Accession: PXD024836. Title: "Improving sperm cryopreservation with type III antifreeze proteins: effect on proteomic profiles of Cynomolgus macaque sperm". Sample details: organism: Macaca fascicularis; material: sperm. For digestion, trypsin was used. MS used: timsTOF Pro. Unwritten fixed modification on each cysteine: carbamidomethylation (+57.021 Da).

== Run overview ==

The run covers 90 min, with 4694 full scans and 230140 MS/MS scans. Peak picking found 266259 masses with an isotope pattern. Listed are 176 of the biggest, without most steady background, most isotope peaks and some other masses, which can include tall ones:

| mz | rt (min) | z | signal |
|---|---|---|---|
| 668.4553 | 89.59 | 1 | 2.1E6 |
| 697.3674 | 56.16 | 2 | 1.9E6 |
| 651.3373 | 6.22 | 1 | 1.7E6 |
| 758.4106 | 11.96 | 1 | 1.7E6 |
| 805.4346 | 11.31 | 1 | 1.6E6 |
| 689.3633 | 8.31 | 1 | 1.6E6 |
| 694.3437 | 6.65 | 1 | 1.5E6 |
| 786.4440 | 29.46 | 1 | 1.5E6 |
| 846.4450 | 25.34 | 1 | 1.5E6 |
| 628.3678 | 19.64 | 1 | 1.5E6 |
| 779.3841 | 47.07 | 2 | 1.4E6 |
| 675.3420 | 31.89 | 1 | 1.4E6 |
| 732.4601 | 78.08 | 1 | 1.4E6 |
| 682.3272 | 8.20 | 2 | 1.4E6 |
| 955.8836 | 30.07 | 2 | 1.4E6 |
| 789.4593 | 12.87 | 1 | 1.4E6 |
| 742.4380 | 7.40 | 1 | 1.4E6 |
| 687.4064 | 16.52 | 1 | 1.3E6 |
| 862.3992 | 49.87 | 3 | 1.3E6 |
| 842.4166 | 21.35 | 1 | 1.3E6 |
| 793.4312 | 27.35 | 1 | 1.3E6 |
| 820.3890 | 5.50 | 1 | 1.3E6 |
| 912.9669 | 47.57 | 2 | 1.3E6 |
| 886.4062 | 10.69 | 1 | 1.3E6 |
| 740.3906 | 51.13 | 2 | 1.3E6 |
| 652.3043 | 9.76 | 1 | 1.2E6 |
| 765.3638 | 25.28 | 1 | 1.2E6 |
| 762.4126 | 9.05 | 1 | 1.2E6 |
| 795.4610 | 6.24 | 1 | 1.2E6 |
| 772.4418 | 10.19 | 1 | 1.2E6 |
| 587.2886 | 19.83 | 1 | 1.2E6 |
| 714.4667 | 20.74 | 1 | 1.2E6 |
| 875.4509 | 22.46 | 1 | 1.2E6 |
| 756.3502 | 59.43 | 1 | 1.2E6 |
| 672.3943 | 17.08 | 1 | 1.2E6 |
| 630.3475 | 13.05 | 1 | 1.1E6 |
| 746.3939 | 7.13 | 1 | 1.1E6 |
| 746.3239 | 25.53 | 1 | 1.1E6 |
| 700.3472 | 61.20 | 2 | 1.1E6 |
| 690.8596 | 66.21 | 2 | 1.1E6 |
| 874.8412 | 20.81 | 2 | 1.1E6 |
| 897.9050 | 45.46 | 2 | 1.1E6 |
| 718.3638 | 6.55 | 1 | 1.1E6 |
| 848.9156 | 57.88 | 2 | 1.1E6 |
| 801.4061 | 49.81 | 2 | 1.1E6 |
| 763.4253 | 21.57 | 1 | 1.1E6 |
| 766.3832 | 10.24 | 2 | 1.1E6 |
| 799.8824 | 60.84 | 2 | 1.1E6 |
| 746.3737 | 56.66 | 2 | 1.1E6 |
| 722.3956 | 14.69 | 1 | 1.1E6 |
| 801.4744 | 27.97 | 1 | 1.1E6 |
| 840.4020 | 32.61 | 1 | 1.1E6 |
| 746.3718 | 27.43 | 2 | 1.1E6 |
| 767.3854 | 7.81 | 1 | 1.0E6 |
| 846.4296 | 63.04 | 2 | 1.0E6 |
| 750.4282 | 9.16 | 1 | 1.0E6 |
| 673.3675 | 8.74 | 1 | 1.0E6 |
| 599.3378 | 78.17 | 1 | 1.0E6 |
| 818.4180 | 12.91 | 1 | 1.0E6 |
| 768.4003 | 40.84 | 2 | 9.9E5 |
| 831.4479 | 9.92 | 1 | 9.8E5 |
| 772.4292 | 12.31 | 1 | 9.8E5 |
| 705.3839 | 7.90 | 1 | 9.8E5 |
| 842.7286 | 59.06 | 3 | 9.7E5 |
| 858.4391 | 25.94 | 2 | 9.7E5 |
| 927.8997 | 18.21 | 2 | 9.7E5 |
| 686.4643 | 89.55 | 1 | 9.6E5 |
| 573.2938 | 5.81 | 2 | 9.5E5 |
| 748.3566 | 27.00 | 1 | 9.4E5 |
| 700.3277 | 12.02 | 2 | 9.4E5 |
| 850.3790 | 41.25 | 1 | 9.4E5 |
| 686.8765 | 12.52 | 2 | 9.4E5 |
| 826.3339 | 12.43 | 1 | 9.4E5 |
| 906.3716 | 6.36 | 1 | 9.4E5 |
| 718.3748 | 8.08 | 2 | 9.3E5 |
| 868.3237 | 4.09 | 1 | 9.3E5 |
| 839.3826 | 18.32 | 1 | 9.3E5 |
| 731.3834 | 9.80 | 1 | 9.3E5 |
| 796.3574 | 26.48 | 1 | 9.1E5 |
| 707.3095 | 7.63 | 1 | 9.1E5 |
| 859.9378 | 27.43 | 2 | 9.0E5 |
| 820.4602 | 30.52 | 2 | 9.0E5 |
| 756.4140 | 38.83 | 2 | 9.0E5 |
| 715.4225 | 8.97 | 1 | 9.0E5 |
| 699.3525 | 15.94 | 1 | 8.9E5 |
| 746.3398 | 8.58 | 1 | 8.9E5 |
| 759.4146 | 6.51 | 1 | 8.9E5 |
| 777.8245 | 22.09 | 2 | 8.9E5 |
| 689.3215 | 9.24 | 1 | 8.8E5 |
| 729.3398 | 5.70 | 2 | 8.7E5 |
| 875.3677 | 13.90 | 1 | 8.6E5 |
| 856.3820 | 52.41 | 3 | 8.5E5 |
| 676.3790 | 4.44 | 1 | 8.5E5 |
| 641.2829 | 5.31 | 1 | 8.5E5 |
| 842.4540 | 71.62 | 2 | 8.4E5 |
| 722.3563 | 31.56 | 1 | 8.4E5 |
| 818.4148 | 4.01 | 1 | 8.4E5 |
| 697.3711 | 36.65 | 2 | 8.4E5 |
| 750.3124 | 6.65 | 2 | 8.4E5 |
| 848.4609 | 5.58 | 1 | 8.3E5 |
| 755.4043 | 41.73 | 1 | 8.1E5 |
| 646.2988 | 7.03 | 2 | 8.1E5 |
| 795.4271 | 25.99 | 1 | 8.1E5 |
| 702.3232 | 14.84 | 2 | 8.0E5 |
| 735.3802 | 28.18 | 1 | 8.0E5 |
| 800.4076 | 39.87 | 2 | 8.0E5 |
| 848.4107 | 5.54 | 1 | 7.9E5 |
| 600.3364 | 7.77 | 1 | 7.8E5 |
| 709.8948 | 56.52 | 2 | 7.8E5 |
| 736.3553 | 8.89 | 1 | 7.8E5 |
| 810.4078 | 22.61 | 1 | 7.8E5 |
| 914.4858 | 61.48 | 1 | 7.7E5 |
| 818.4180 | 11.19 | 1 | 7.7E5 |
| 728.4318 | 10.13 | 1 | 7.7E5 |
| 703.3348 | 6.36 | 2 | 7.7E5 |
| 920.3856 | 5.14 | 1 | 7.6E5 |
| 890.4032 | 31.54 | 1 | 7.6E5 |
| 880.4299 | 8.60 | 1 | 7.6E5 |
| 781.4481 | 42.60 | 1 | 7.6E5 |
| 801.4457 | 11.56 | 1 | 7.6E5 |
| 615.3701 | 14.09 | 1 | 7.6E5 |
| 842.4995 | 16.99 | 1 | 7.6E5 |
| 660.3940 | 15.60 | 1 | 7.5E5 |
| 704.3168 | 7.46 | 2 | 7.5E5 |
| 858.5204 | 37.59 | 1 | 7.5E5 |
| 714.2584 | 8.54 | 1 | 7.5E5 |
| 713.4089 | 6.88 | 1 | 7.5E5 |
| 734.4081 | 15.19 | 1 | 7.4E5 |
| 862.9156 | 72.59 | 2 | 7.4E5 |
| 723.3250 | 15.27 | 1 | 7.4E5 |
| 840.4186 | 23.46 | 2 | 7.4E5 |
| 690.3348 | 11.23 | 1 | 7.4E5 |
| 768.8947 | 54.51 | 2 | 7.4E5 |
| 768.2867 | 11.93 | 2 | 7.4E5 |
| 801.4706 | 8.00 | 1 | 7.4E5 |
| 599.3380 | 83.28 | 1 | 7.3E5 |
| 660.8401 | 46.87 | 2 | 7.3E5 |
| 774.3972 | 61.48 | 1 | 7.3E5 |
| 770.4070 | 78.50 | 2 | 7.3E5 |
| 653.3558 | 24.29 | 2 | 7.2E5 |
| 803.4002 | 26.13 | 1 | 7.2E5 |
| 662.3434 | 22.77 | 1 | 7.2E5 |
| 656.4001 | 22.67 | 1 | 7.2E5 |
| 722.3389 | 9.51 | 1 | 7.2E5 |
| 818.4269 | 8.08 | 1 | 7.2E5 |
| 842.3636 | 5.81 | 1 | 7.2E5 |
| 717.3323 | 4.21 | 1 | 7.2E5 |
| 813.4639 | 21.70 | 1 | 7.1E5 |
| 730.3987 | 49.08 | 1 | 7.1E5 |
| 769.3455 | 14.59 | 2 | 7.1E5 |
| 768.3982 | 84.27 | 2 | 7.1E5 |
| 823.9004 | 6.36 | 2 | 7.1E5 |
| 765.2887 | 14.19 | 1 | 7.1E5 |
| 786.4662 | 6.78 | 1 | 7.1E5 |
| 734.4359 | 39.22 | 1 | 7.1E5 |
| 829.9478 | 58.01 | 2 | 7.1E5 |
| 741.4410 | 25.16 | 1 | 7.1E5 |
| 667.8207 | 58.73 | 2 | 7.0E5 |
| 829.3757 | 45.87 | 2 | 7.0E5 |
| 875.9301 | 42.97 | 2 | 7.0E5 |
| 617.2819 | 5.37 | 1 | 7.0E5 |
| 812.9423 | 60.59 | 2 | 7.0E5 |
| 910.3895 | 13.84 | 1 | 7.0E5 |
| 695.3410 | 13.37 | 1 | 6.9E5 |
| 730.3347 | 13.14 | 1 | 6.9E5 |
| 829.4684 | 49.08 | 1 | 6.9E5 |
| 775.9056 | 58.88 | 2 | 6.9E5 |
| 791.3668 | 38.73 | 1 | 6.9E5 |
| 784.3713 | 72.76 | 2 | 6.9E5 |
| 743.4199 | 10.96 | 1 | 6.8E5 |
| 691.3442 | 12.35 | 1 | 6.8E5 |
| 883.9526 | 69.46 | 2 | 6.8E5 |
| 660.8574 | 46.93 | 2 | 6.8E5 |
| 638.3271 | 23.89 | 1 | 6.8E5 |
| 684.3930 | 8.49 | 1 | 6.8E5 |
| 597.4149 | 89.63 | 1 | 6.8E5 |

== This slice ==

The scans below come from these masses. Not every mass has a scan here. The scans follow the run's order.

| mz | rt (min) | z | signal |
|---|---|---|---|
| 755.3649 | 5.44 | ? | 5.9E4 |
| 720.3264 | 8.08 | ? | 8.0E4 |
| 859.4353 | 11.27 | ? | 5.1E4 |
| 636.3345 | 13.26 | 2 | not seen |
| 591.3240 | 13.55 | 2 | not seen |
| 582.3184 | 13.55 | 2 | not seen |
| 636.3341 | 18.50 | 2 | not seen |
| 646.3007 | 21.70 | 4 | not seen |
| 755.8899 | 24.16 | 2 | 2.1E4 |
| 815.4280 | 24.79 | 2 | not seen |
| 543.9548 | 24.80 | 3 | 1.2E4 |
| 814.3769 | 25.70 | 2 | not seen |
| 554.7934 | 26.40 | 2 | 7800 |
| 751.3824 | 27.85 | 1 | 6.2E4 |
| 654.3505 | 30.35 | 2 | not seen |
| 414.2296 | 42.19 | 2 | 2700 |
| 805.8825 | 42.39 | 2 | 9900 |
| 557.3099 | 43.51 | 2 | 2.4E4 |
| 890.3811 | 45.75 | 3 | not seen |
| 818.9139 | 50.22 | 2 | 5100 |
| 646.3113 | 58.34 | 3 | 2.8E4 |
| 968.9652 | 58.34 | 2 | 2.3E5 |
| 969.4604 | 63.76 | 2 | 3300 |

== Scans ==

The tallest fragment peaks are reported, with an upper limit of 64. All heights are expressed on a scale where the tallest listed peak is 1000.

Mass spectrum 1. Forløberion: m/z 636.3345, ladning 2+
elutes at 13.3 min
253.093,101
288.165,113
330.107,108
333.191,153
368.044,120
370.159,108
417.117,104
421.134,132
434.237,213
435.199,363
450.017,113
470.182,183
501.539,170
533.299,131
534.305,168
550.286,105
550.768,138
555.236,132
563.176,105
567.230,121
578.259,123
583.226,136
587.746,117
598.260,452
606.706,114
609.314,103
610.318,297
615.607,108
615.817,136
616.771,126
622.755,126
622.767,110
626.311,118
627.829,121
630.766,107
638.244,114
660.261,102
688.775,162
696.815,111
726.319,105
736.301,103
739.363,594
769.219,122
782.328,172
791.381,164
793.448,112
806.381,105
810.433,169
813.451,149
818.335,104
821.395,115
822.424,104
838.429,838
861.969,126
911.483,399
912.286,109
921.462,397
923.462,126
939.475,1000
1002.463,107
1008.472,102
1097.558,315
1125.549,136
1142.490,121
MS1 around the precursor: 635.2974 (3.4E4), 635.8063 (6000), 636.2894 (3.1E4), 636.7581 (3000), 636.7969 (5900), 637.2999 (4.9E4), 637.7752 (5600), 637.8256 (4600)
Likeliest peptide: LRPNEEVTWK
Confidence in the match: 0.99
Labelled peaks:
333.19  y2
434.24  y3
533.30  y4
791.38  y6
1002.46  y8
610.32  b5
739.36  b6
838.43  b7
939.48  b8
1125.55  b9
821.40  b7-NH3
921.46  b8-H2O
810.43  a7
911.48  a8
1097.56  a9
470.18  PNEE internal

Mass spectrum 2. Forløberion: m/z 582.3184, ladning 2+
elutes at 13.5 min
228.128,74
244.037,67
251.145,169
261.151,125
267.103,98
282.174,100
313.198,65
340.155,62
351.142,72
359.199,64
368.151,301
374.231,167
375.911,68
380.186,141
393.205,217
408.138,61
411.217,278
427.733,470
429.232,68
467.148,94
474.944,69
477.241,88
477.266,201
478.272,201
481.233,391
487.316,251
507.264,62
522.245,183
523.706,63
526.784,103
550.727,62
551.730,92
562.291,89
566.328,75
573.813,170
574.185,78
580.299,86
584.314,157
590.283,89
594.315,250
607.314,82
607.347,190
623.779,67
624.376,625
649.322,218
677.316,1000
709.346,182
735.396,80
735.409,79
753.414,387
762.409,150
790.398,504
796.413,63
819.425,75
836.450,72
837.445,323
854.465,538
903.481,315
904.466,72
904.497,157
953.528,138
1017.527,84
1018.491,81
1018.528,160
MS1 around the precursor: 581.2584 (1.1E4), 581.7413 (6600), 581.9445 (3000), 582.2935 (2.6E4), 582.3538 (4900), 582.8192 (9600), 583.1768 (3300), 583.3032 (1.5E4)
Likeliest peptide: [Glu->pyro-Glu]-EVVTEHLINK
Confidence in the match: 0.75
Could also be: other 0.25
Labelled peaks:
261.15  y2
374.23  y3
487.32  y4
624.38  y5
753.41  y6
854.47  y7
427.73  y7^2
953.53  y8
477.27  y8^2
411.22  b4
677.32  b6
790.40  b7
903.48  b8
1017.53  b9
607.35  y5-NH3
735.41  y6-H2O
836.45  y7-H2O
393.21  b4-H2O
522.25  b5-H2O
282.17  a3
649.32  a6
762.41  a7
251.15  HL internal
267.10  EH internal
368.15  TEH internal
380.19  EHL internal
478.27  HLIN internal
481.23  TEHL internal

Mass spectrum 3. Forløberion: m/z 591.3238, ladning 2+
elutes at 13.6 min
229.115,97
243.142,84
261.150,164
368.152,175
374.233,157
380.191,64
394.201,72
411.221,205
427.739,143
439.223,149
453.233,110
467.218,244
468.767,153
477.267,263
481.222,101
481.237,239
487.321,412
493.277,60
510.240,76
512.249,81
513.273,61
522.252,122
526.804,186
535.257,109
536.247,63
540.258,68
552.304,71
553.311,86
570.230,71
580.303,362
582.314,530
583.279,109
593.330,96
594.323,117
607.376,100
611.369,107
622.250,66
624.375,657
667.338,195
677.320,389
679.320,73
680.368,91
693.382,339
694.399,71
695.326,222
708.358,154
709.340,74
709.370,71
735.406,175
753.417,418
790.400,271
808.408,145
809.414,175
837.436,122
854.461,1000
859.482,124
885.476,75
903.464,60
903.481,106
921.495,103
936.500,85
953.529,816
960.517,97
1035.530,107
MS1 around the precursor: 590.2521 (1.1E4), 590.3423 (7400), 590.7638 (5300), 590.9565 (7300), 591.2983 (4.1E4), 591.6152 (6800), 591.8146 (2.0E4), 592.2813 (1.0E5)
Likeliest peptide: EVVTEHLINK
Confidence in the match: 0.99
Labelled peaks:
261.15  y2
374.23  y3
487.32  y4
624.38  y5
753.42  y6
854.46  y7
427.74  y7^2
953.53  y8
477.27  y8^2
526.80  y9^2
229.12  b2
695.33  b6
808.41  b7
921.50  b8
1035.53  b9
243.14  y2-H2O
735.41  y6-H2O
837.44  y7-NH3
936.50  y8-NH3
411.22  b4-H2O
540.26  b5-H2O
677.32  b6-H2O
790.40  b7-H2O
903.48  b8-H2O
582.31  parent-H2O^2
368.15  TEH internal
467.22  VTEH internal
481.24  TEHL internal

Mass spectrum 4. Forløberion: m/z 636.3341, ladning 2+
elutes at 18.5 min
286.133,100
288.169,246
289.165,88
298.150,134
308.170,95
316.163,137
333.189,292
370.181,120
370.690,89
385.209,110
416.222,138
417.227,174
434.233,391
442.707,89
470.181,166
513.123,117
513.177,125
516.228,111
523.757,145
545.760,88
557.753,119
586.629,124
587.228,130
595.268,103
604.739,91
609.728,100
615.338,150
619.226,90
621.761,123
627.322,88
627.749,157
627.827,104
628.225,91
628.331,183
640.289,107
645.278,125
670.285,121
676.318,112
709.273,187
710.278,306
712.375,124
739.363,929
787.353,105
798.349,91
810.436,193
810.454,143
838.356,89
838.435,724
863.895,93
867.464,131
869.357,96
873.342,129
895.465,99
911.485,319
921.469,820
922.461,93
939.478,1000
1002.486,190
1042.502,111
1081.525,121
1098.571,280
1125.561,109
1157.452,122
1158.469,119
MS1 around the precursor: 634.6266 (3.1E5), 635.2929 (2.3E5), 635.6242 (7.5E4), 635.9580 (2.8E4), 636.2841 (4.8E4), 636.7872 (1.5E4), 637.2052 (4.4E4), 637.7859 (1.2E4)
Same precursor as scan 1, but 5 min later. Recurring here: that scan's b6, b7, b8, b9, y2, y3 and y8.
Likeliest peptide: LRPNEEVTWK
Confidence in the match: 0.99
Labelled peaks:
333.19  y2
434.23  y3
1002.49  y8
739.36  b6
370.18  b6^2
838.44  b7
939.48  b8
1125.56  b9
316.16  y2-NH3
416.22  y3-H2O
921.47  b8-H2O
922.46  b8-NH3
810.44  a7
911.49  a8
627.32  parent-H2O^2
627.83  parent-NH3^2
470.18  PNEE internal

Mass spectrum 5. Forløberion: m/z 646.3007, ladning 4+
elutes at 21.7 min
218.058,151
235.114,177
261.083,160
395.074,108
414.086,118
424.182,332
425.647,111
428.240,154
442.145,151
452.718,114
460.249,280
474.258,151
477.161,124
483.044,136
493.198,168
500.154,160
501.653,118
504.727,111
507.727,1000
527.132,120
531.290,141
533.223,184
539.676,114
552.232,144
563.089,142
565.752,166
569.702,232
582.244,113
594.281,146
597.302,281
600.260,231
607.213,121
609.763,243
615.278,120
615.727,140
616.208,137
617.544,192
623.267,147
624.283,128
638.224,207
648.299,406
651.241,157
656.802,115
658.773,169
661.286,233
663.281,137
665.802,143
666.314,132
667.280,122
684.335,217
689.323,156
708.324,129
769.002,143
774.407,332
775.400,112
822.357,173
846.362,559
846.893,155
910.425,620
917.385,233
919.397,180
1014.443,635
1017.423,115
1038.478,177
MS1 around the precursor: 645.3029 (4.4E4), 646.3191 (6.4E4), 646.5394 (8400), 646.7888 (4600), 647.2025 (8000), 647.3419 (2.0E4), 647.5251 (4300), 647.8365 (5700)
Likeliest peptide: DPHTELEPT[Dehydrated]QDSLVQPESHAQNK
Confidence in the match: 0.25
Could also be: DPHTELEPTQD[Dehydrated]SLVQPESHAQNK 0.10; other 0.65
Labelled peaks (first sequence):
460.25  y4
597.30  y5
684.34  y6
910.43  y8
1038.48  y9
617.54  y22^4
822.36  b7
919.40  b8
565.75  b10^2
623.27  b11^2
708.32  b19^3
666.31  y6-H2O

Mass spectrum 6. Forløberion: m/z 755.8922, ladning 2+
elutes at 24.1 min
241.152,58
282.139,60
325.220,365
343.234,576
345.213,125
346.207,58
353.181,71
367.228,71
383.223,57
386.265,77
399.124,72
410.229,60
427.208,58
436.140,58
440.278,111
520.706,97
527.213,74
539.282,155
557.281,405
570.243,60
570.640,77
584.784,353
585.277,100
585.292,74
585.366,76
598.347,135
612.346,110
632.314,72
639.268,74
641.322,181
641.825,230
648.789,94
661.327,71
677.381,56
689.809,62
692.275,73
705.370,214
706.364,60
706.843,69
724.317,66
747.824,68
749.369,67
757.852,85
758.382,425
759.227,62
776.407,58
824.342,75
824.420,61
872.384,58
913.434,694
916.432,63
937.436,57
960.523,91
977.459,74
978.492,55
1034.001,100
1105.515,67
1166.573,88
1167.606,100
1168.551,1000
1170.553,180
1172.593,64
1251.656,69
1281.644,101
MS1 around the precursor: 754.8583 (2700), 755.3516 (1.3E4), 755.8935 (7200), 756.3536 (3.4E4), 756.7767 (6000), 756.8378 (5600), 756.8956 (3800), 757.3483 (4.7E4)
Likeliest peptide: TKLPSAPCVPDPTK
Confidence in the match: 0.90
Labelled peaks:
345.21  y3
557.28  y5
913.43  y8
1168.55  y11
584.78  y11^2
1281.64  y12
641.32  y12^2
705.37  y13^2
343.23  b3
440.28  b4
598.35  b6
1166.57  b11
632.31  b12^2
539.28  y5-H2O
325.22  b3-H2O
677.38  b7-H2O
353.18  PSAP internal
641.83  y12^2 13C

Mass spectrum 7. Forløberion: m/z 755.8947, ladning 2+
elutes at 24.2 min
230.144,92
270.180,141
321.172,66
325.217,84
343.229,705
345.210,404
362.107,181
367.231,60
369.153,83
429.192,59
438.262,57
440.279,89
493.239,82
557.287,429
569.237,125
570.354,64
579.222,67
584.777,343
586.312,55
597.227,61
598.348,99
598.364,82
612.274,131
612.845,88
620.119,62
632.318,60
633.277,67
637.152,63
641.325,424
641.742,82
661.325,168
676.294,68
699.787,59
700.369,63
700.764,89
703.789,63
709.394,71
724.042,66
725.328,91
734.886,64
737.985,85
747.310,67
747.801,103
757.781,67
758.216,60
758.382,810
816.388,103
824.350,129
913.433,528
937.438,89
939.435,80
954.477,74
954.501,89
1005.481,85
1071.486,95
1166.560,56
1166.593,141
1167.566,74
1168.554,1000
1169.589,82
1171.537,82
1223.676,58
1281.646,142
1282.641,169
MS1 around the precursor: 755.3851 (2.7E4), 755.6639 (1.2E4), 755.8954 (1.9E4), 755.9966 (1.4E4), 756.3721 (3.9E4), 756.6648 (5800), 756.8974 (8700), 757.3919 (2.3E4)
The same precursor as scan 6 and at about the same time. The peaks in common include that scan's b12^2, y3, y5, y8, y11, y11^2, y12 and y12^2.
Likeliest peptide: TKLPSAPCVPDPTK
Confidence in the match: 0.99
Labelled peaks:
345.21  y3
557.29  y5
816.39  y7
913.43  y8
1071.49  y10
1168.55  y11
584.78  y11^2
1281.65  y12
641.33  y12^2
230.14  b2
343.23  b3
440.28  b4
598.36  b6
954.50  b9
1166.59  b11
632.32  b12^2
325.22  b3-H2O
570.35  a6
569.24  PCVPD internal
612.27  PSAPCV internal
1282.64  y12 13C

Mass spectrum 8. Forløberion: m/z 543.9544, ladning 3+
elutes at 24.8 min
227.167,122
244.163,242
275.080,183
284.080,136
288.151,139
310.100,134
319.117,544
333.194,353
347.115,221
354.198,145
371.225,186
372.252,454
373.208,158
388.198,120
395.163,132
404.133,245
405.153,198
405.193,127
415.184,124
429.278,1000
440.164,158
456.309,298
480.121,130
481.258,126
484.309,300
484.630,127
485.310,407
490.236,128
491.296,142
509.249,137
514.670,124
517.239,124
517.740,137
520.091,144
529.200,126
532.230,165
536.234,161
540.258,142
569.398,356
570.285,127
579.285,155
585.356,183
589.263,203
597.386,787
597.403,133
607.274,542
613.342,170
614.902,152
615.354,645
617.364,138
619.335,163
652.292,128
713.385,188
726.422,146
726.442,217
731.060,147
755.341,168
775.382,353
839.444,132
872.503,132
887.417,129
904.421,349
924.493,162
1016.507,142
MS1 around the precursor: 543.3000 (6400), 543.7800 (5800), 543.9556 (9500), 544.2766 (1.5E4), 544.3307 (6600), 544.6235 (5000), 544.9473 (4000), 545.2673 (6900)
Likeliest peptide: KELLLEECWGKPK
Confidence in the match: 0.99
Labelled peaks:
244.16  y2
372.25  y3
429.28  y4
615.35  y5
775.38  y6
388.20  y6^2
904.42  y7
517.24  y8^2
371.23  b3
484.31  b4
597.40  b5
726.44  b6
887.42  y7-NH3
354.20  b3-NH3
569.40  a5
404.13  CWG internal
532.23  CWGK internal
517.74  y8^2 13C

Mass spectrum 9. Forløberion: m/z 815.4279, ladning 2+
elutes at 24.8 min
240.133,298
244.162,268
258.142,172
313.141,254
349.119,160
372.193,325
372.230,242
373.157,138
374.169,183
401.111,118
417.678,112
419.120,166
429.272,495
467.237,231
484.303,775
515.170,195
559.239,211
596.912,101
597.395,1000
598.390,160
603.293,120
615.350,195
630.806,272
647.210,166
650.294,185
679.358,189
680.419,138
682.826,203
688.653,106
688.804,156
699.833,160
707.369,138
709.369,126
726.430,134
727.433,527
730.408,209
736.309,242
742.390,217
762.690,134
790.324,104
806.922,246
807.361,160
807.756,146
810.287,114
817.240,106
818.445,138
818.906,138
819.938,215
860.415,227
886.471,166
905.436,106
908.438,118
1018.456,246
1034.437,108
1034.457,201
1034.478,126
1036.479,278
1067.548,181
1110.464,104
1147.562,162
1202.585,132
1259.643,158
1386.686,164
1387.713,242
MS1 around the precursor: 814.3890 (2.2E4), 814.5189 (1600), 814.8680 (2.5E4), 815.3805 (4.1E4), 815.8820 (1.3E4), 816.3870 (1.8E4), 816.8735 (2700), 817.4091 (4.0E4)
The same neutral mass as scan 8, at another charge and at about the same time. The peaks in common include scan 8's b4, b5, b6, y2, y4 and y5.
Likeliest peptide: KELLLEECWGKPK
Confidence in the match: 0.99
Labelled peaks:
244.16  y2
429.27  y4
615.35  y5
1259.64  y10
258.14  b2
484.30  b4
597.40  b5
726.43  b6
1386.69  b11
742.39  b12^2
240.13  b2-H2O
806.92  parent-NH3^2
401.11  EEC-H2O internal
419.12  EEC internal

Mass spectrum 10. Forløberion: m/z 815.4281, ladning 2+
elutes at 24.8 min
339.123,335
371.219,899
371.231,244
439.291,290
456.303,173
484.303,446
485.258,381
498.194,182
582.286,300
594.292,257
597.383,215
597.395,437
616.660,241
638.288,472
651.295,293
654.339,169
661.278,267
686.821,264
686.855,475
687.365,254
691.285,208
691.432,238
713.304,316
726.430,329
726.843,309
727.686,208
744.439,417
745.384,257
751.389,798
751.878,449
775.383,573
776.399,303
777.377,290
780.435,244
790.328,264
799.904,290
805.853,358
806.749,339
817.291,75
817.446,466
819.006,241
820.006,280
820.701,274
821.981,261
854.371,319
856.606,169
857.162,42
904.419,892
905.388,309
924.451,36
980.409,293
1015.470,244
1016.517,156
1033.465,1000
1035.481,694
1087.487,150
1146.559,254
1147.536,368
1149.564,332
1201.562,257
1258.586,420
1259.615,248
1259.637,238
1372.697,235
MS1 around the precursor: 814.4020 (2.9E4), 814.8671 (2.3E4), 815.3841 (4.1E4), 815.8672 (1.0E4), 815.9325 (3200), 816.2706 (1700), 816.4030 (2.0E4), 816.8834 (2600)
Same neutral mass as scan 8, at another charge and at about the same time. Recurring here: that scan's b3, b4, b5, b6, y6 and y7.
Likeliest peptide: KELLLEECWGKPK
Confidence in the match: 0.99
Labelled peaks:
775.38  y6
904.42  y7
1033.47  y8
1146.56  y9
1259.64  y10
1372.70  y11
686.86  y11^2
751.39  y12^2
371.23  b3
484.30  b4
597.40  b5
726.43  b6
1201.56  b9
1258.59  b10
1015.47  y8-H2O
485.26  LLEE internal

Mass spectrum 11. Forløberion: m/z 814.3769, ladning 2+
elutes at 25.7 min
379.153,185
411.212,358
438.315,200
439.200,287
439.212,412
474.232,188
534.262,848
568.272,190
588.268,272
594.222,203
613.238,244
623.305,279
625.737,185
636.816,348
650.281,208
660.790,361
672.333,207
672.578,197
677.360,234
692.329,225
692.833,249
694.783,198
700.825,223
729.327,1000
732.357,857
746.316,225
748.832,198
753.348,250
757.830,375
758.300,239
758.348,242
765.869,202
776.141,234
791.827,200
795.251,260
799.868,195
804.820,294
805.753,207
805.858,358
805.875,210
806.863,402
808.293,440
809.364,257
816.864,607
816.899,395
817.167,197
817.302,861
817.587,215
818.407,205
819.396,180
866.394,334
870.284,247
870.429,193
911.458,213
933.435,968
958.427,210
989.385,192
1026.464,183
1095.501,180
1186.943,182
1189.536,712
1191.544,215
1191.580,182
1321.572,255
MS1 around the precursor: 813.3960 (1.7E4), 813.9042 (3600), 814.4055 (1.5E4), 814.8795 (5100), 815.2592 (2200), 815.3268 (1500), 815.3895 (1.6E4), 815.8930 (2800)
Likeliest peptide: LGHMQQGGSPTPFDR
Confidence in the match: 0.99
Labelled peaks:
534.26  y4
732.36  y6
819.40  y7
933.44  y9
1189.54  y11
660.79  y12^2
729.33  y13^2
757.83  y14^2
439.21  b4
809.36  b8
1191.54  b12
748.83  y14-H2O^2
1321.57  b13-NH3
411.21  a4
805.88  parent-NH3^2

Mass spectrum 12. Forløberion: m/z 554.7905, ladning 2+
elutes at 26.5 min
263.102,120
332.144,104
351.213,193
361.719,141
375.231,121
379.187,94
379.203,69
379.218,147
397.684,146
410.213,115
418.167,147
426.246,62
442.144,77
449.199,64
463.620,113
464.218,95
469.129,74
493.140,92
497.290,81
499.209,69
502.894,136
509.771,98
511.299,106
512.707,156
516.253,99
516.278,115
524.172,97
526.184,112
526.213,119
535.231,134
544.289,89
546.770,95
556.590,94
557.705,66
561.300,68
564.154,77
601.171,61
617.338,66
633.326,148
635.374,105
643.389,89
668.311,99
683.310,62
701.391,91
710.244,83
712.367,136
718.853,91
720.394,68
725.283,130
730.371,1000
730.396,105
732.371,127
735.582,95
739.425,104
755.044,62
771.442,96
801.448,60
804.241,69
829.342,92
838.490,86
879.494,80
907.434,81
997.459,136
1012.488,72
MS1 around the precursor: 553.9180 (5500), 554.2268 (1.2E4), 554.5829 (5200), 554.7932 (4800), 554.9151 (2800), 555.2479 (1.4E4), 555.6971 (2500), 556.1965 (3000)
Likeliest peptide: unknown

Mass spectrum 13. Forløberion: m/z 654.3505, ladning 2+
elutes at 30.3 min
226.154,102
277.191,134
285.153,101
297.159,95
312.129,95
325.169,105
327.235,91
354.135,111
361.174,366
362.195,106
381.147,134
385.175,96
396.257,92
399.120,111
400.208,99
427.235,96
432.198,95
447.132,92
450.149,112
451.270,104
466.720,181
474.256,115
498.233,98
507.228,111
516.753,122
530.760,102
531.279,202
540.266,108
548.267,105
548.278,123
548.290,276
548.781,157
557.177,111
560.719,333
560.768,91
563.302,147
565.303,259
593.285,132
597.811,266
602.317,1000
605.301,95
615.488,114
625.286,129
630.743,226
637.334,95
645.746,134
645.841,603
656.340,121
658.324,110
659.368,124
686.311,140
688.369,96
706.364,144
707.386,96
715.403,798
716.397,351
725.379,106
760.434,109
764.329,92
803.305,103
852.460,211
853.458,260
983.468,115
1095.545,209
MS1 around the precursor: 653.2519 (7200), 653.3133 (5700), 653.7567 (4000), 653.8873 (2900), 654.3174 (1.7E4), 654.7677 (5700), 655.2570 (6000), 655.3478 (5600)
Likeliest peptide: LVENHLAGLEGR
Confidence in the match: 0.99
Labelled peaks:
531.28  y5
602.32  y6
715.40  y7
852.46  y8
1095.55  y10
548.28  y10^2
597.81  y11^2
688.37  b6-H2O
645.84  parent-NH3^2
381.15  ENH internal
548.78  y10^2 13C

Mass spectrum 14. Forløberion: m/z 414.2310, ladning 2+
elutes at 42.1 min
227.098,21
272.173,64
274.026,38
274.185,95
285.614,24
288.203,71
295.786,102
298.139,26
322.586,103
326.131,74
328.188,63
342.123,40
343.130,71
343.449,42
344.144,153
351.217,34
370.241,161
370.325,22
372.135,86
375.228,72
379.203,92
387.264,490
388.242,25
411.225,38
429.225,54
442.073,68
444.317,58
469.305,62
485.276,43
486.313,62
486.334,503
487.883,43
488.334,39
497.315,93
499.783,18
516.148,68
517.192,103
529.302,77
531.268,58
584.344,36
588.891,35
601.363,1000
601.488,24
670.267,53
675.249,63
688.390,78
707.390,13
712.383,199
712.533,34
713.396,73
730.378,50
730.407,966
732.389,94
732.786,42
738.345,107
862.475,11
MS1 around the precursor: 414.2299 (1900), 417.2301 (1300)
Likeliest peptide: PEDVLVR
Confidence in the match: 0.99
Labelled peaks:
274.19  y2
387.26  y3
486.33  y4
601.36  y5
730.41  y6
227.10  b2
342.12  b3
370.24  y3-NH3
469.31  y4-NH3
584.34  y5-NH3
712.38  y6-H2O
713.40  y6-NH3
326.13  EDV-H2O internal
344.14  EDV internal

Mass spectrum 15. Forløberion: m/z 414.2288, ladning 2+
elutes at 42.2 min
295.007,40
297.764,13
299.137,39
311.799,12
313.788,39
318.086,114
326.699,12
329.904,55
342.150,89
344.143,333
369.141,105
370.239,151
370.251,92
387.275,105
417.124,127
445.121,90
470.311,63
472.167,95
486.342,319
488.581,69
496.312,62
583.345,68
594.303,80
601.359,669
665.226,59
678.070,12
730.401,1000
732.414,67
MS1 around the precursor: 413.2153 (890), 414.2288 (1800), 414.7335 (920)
Same precursor as scan 14 and at about the same time. The peaks in common include that scan's y4, y5 and y6.
Likeliest peptide: PEDVLVR
Confidence in the match: 0.95
Labelled peaks:
387.28  y3
486.34  y4
601.36  y5
730.40  y6
370.25  y3-NH3
583.35  y5-H2O
344.14  EDV internal

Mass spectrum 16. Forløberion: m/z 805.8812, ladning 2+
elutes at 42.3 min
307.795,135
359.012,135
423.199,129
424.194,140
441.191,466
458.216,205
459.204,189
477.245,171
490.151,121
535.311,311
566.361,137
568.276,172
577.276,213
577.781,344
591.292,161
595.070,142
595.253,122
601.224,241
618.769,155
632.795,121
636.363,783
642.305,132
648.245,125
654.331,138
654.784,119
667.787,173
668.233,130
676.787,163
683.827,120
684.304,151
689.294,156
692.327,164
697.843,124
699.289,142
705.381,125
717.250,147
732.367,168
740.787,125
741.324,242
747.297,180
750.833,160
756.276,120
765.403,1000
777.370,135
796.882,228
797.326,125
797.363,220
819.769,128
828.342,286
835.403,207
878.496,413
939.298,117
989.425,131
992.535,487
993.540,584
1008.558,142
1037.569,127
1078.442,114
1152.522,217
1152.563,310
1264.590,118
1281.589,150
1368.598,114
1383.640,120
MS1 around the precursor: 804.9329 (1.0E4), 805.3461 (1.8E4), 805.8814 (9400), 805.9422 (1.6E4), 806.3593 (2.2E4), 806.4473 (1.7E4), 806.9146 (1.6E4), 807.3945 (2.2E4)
Likeliest peptide: EVTECNIETQFLK
Confidence in the match: 0.99
Labelled peaks:
535.31  y4
636.36  y5
765.40  y6
878.50  y7
992.54  y8
1152.56  y9
1281.59  y10
459.20  b4
568.28  y9-NH3^2
1264.59  y10-NH3
632.80  y10-NH3^2
732.37  y12-H2O^2
441.19  b4-H2O
601.22  b5-H2O
828.34  b7-H2O
796.88  parent-H2O^2
797.36  parent-NH3^2
458.22  NIET internal
993.54  y8 13C

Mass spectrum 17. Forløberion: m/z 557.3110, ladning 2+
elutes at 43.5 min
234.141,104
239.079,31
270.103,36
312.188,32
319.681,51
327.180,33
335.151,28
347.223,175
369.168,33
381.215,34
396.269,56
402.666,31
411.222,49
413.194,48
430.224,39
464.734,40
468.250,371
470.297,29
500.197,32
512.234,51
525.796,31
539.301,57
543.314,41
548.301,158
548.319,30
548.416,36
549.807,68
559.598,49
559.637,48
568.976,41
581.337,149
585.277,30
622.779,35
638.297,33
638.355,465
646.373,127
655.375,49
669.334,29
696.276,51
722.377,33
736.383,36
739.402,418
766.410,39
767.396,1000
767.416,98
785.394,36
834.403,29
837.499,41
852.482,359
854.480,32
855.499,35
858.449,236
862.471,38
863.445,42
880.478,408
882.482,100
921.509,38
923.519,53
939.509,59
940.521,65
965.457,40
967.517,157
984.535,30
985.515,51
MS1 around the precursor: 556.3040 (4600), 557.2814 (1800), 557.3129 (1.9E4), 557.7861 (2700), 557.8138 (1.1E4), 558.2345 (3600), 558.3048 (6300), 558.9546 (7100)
Likeliest peptide: VRPDLGELSK
Confidence in the match: 0.99
Labelled peaks:
234.14  y2
347.22  y3
646.37  y6
858.45  y8
468.25  b4
581.34  b5
638.36  b6
319.68  b6^2
767.40  b7
880.48  b8
967.52  b9
862.47  b8-H2O
863.45  b8-NH3
739.40  a7
852.48  a8
548.30  parent-H2O^2

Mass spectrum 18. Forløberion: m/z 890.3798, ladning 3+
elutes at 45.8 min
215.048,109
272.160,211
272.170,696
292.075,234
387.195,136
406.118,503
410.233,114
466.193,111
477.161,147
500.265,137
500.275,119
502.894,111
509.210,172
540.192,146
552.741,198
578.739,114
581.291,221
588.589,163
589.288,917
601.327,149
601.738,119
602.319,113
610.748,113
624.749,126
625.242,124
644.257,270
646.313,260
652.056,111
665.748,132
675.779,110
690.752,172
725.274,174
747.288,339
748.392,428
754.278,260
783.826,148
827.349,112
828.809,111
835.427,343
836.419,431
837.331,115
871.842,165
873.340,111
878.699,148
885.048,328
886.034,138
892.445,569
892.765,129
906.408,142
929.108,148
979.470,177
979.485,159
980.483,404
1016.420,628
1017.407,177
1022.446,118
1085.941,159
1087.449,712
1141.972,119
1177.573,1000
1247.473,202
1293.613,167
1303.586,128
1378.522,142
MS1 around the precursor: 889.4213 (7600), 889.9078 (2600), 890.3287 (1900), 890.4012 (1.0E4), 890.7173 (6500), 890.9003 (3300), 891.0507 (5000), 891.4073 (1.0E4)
Likeliest peptide: DVHNCQYVACMNPTSGSFTIDPR
Confidence in the match: 0.99
Labelled peaks:
272.17  y2
387.20  y3
500.28  y4
601.33  y5
748.39  y6
835.43  y7
892.45  y8
979.49  y9
1177.57  y11
589.29  y11^2
646.31  y12^2
827.35  y15^2
1022.45  y18^2
466.19  b4
754.28  b6
1016.42  b8
1087.45  b9
1247.47  b10
1378.52  b11
1141.97  b20^2
837.33  b14-NH3^2
292.08  CM internal
406.12  CMN internal
540.19  HNCQ internal

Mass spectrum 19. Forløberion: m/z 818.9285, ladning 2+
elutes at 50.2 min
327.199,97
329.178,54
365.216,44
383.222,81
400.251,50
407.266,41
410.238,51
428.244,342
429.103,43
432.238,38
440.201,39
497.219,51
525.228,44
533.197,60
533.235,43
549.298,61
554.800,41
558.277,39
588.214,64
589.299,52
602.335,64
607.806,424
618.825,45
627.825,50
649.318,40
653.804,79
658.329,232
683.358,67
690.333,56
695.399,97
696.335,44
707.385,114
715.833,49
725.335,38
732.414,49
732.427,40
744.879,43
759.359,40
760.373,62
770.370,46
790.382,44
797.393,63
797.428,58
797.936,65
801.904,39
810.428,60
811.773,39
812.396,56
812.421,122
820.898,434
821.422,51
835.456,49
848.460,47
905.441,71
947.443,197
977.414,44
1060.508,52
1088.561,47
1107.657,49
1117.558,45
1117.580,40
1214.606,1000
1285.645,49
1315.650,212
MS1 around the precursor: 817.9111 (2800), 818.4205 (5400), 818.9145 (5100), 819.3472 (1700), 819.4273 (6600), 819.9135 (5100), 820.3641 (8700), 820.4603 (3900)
Likeliest peptide: unknown

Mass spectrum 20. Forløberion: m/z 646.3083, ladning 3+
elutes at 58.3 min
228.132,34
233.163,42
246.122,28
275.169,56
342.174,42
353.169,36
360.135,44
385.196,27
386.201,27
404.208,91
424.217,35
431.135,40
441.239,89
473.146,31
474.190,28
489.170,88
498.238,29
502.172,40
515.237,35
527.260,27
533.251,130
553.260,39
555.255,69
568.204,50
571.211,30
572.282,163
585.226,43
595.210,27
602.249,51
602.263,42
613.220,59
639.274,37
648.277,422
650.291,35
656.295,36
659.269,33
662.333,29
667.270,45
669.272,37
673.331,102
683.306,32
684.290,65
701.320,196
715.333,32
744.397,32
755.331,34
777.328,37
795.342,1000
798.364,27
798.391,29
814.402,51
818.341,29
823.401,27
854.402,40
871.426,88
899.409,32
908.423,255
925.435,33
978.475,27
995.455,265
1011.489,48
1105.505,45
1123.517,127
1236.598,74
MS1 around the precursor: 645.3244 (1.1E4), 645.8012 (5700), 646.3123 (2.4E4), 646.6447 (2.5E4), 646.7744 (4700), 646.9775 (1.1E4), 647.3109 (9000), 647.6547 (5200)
Likeliest peptide: VLNNMEIGASLFDEEGAK
Confidence in the match: 0.99
Labelled peaks:
275.17  y3
404.21  y4
533.25  y5
648.28  y6
795.34  y7
908.42  y8
995.46  y9
498.24  y9^2
1123.52  y11
1236.60  y12
441.24  b4
572.28  b5
701.32  b6
814.40  b7
871.43  b8
386.20  y4-H2O
515.24  y5-H2O
777.33  y7-H2O
1105.51  y11-H2O
553.26  y11-H2O^2
424.22  b4-NH3
555.26  b5-NH3
683.31  b6-H2O
684.29  b6-NH3
854.40  b8-NH3
925.44  b9-NH3
1011.49  b10-H2O
228.13  LN internal
342.17  LNN internal
431.14  DEEG internal
489.17  NNME internal

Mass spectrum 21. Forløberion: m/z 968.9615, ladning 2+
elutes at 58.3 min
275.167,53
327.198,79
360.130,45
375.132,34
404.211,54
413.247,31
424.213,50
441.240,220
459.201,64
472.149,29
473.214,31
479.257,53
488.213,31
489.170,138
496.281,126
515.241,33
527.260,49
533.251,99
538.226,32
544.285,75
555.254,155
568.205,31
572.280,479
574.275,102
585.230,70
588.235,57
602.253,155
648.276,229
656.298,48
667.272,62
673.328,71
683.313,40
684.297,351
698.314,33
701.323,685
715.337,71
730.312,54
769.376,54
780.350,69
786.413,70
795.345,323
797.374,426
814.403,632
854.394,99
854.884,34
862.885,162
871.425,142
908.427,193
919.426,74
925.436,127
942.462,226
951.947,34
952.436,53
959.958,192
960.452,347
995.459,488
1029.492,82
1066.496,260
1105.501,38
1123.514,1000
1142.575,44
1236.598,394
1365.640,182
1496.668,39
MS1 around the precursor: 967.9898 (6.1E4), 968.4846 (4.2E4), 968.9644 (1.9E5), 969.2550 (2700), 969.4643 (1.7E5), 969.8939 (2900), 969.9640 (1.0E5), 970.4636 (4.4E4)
Same neutral mass as scan 20, in a different charge state and at about the same time. Shared peaks include that scan's y4, y5, y6, y7, y8, y9, y11 and y12.
Likeliest peptide: VLNNMEIGASLFDEEGAK
Confidence in the match: 0.99
Labelled peaks:
275.17  y3
404.21  y4
533.25  y5
648.28  y6
795.35  y7
908.43  y8
995.46  y9
1066.50  y10
1123.51  y11
1236.60  y12
1365.64  y13
1496.67  y14
862.89  y16^2
919.43  y17^2
327.20  b3
441.24  b4
572.28  b5
701.32  b6
814.40  b7
871.43  b8
942.46  b9
1029.49  b10
1142.58  b11
515.24  y5-H2O
1105.50  y11-H2O
424.21  b4-NH3
555.25  b5-NH3
683.31  b6-H2O
684.30  b6-NH3
797.37  b7-NH3
854.39  b8-NH3
925.44  b9-NH3
413.25  a4
544.29  a5
673.33  a6
786.41  a7
959.96  parent-H2O^2
960.45  parent-NH3^2
360.13  NNM internal
375.13  NME internal
473.21  LNNM internal
488.21  NMEI internal
489.17  NNME internal

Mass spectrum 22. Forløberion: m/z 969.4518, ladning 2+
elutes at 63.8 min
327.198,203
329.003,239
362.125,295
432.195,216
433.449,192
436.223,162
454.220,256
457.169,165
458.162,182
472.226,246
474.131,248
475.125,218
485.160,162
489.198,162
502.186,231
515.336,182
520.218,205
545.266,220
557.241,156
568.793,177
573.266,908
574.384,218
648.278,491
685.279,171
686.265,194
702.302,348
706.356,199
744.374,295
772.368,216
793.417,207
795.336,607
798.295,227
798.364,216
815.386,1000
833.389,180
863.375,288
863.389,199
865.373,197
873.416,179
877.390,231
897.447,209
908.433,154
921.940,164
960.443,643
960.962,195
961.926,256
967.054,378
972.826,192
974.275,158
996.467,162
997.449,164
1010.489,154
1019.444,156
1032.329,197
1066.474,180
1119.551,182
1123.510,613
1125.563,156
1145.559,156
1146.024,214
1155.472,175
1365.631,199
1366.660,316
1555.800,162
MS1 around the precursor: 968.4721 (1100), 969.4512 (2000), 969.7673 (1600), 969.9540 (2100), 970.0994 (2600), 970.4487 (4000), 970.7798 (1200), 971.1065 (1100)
Compared with scan 21, this peptide measures about 0.98 Da heavier. Shared peaks include scan 21's b3, y6, y7, y8, y10, y11 and y13. Moved by the same mass, divided by the ion's charge: scan 21's b5 to 573.27, b6 to 702.30, b7 to 815.39, y16^2 to 863.39.
Likeliest peptide: VLNN[Deamidated]MEIGASLFDEEGAK
Confidence in the match: 0.70
Could also be: VLN[Deamidated]NMEIGASLFDEEGAK 0.15; other 0.15
Labelled peaks (first sequence):
648.28  y6
795.34  y7
908.43  y8
1066.47  y10
1123.51  y11
1365.63  y13
863.39  y16^2
327.20  b3
573.27  b5
702.30  b6
815.39  b7
685.28  b6-NH3
798.36  b7-NH3
1125.56  b11-H2O
545.27  a5
960.44  parent-H2O^2
489.20  N[Deamidated]MEI internal

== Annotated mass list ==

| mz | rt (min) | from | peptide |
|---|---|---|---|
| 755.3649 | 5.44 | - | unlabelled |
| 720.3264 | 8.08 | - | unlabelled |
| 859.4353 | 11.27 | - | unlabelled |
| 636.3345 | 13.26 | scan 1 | LRPNEEVTWK |
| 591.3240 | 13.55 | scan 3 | EVVTEHLINK |
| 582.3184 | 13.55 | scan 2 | [Glu->pyro-Glu]-EVVTEHLINK (uncertain) |
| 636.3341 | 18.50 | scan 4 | LRPNEEVTWK |
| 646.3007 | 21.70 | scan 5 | DPHTELEPT[Dehydrated]QDSLVQPESHAQNK (only a guess) |
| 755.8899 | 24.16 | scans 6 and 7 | TKLPSAPCVPDPTK |
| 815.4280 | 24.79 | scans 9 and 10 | KELLLEECWGKPK |
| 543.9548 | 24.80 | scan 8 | KELLLEECWGKPK |
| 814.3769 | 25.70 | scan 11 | LGHMQQGGSPTPFDR |
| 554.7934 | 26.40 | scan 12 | unlabelled |
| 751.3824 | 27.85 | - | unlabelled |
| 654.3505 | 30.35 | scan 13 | LVENHLAGLEGR |
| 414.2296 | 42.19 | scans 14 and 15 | PEDVLVR |
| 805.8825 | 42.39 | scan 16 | EVTECNIETQFLK |
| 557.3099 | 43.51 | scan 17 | VRPDLGELSK |
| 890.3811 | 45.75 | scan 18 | DVHNCQYVACMNPTSGSFTIDPR |
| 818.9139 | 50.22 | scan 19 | unlabelled |
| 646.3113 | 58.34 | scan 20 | VLNNMEIGASLFDEEGAK |
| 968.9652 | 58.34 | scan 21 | VLNNMEIGASLFDEEGAK |
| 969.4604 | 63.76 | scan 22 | VLNN[Deamidated]MEIGASLFDEEGAK (site uncertain) |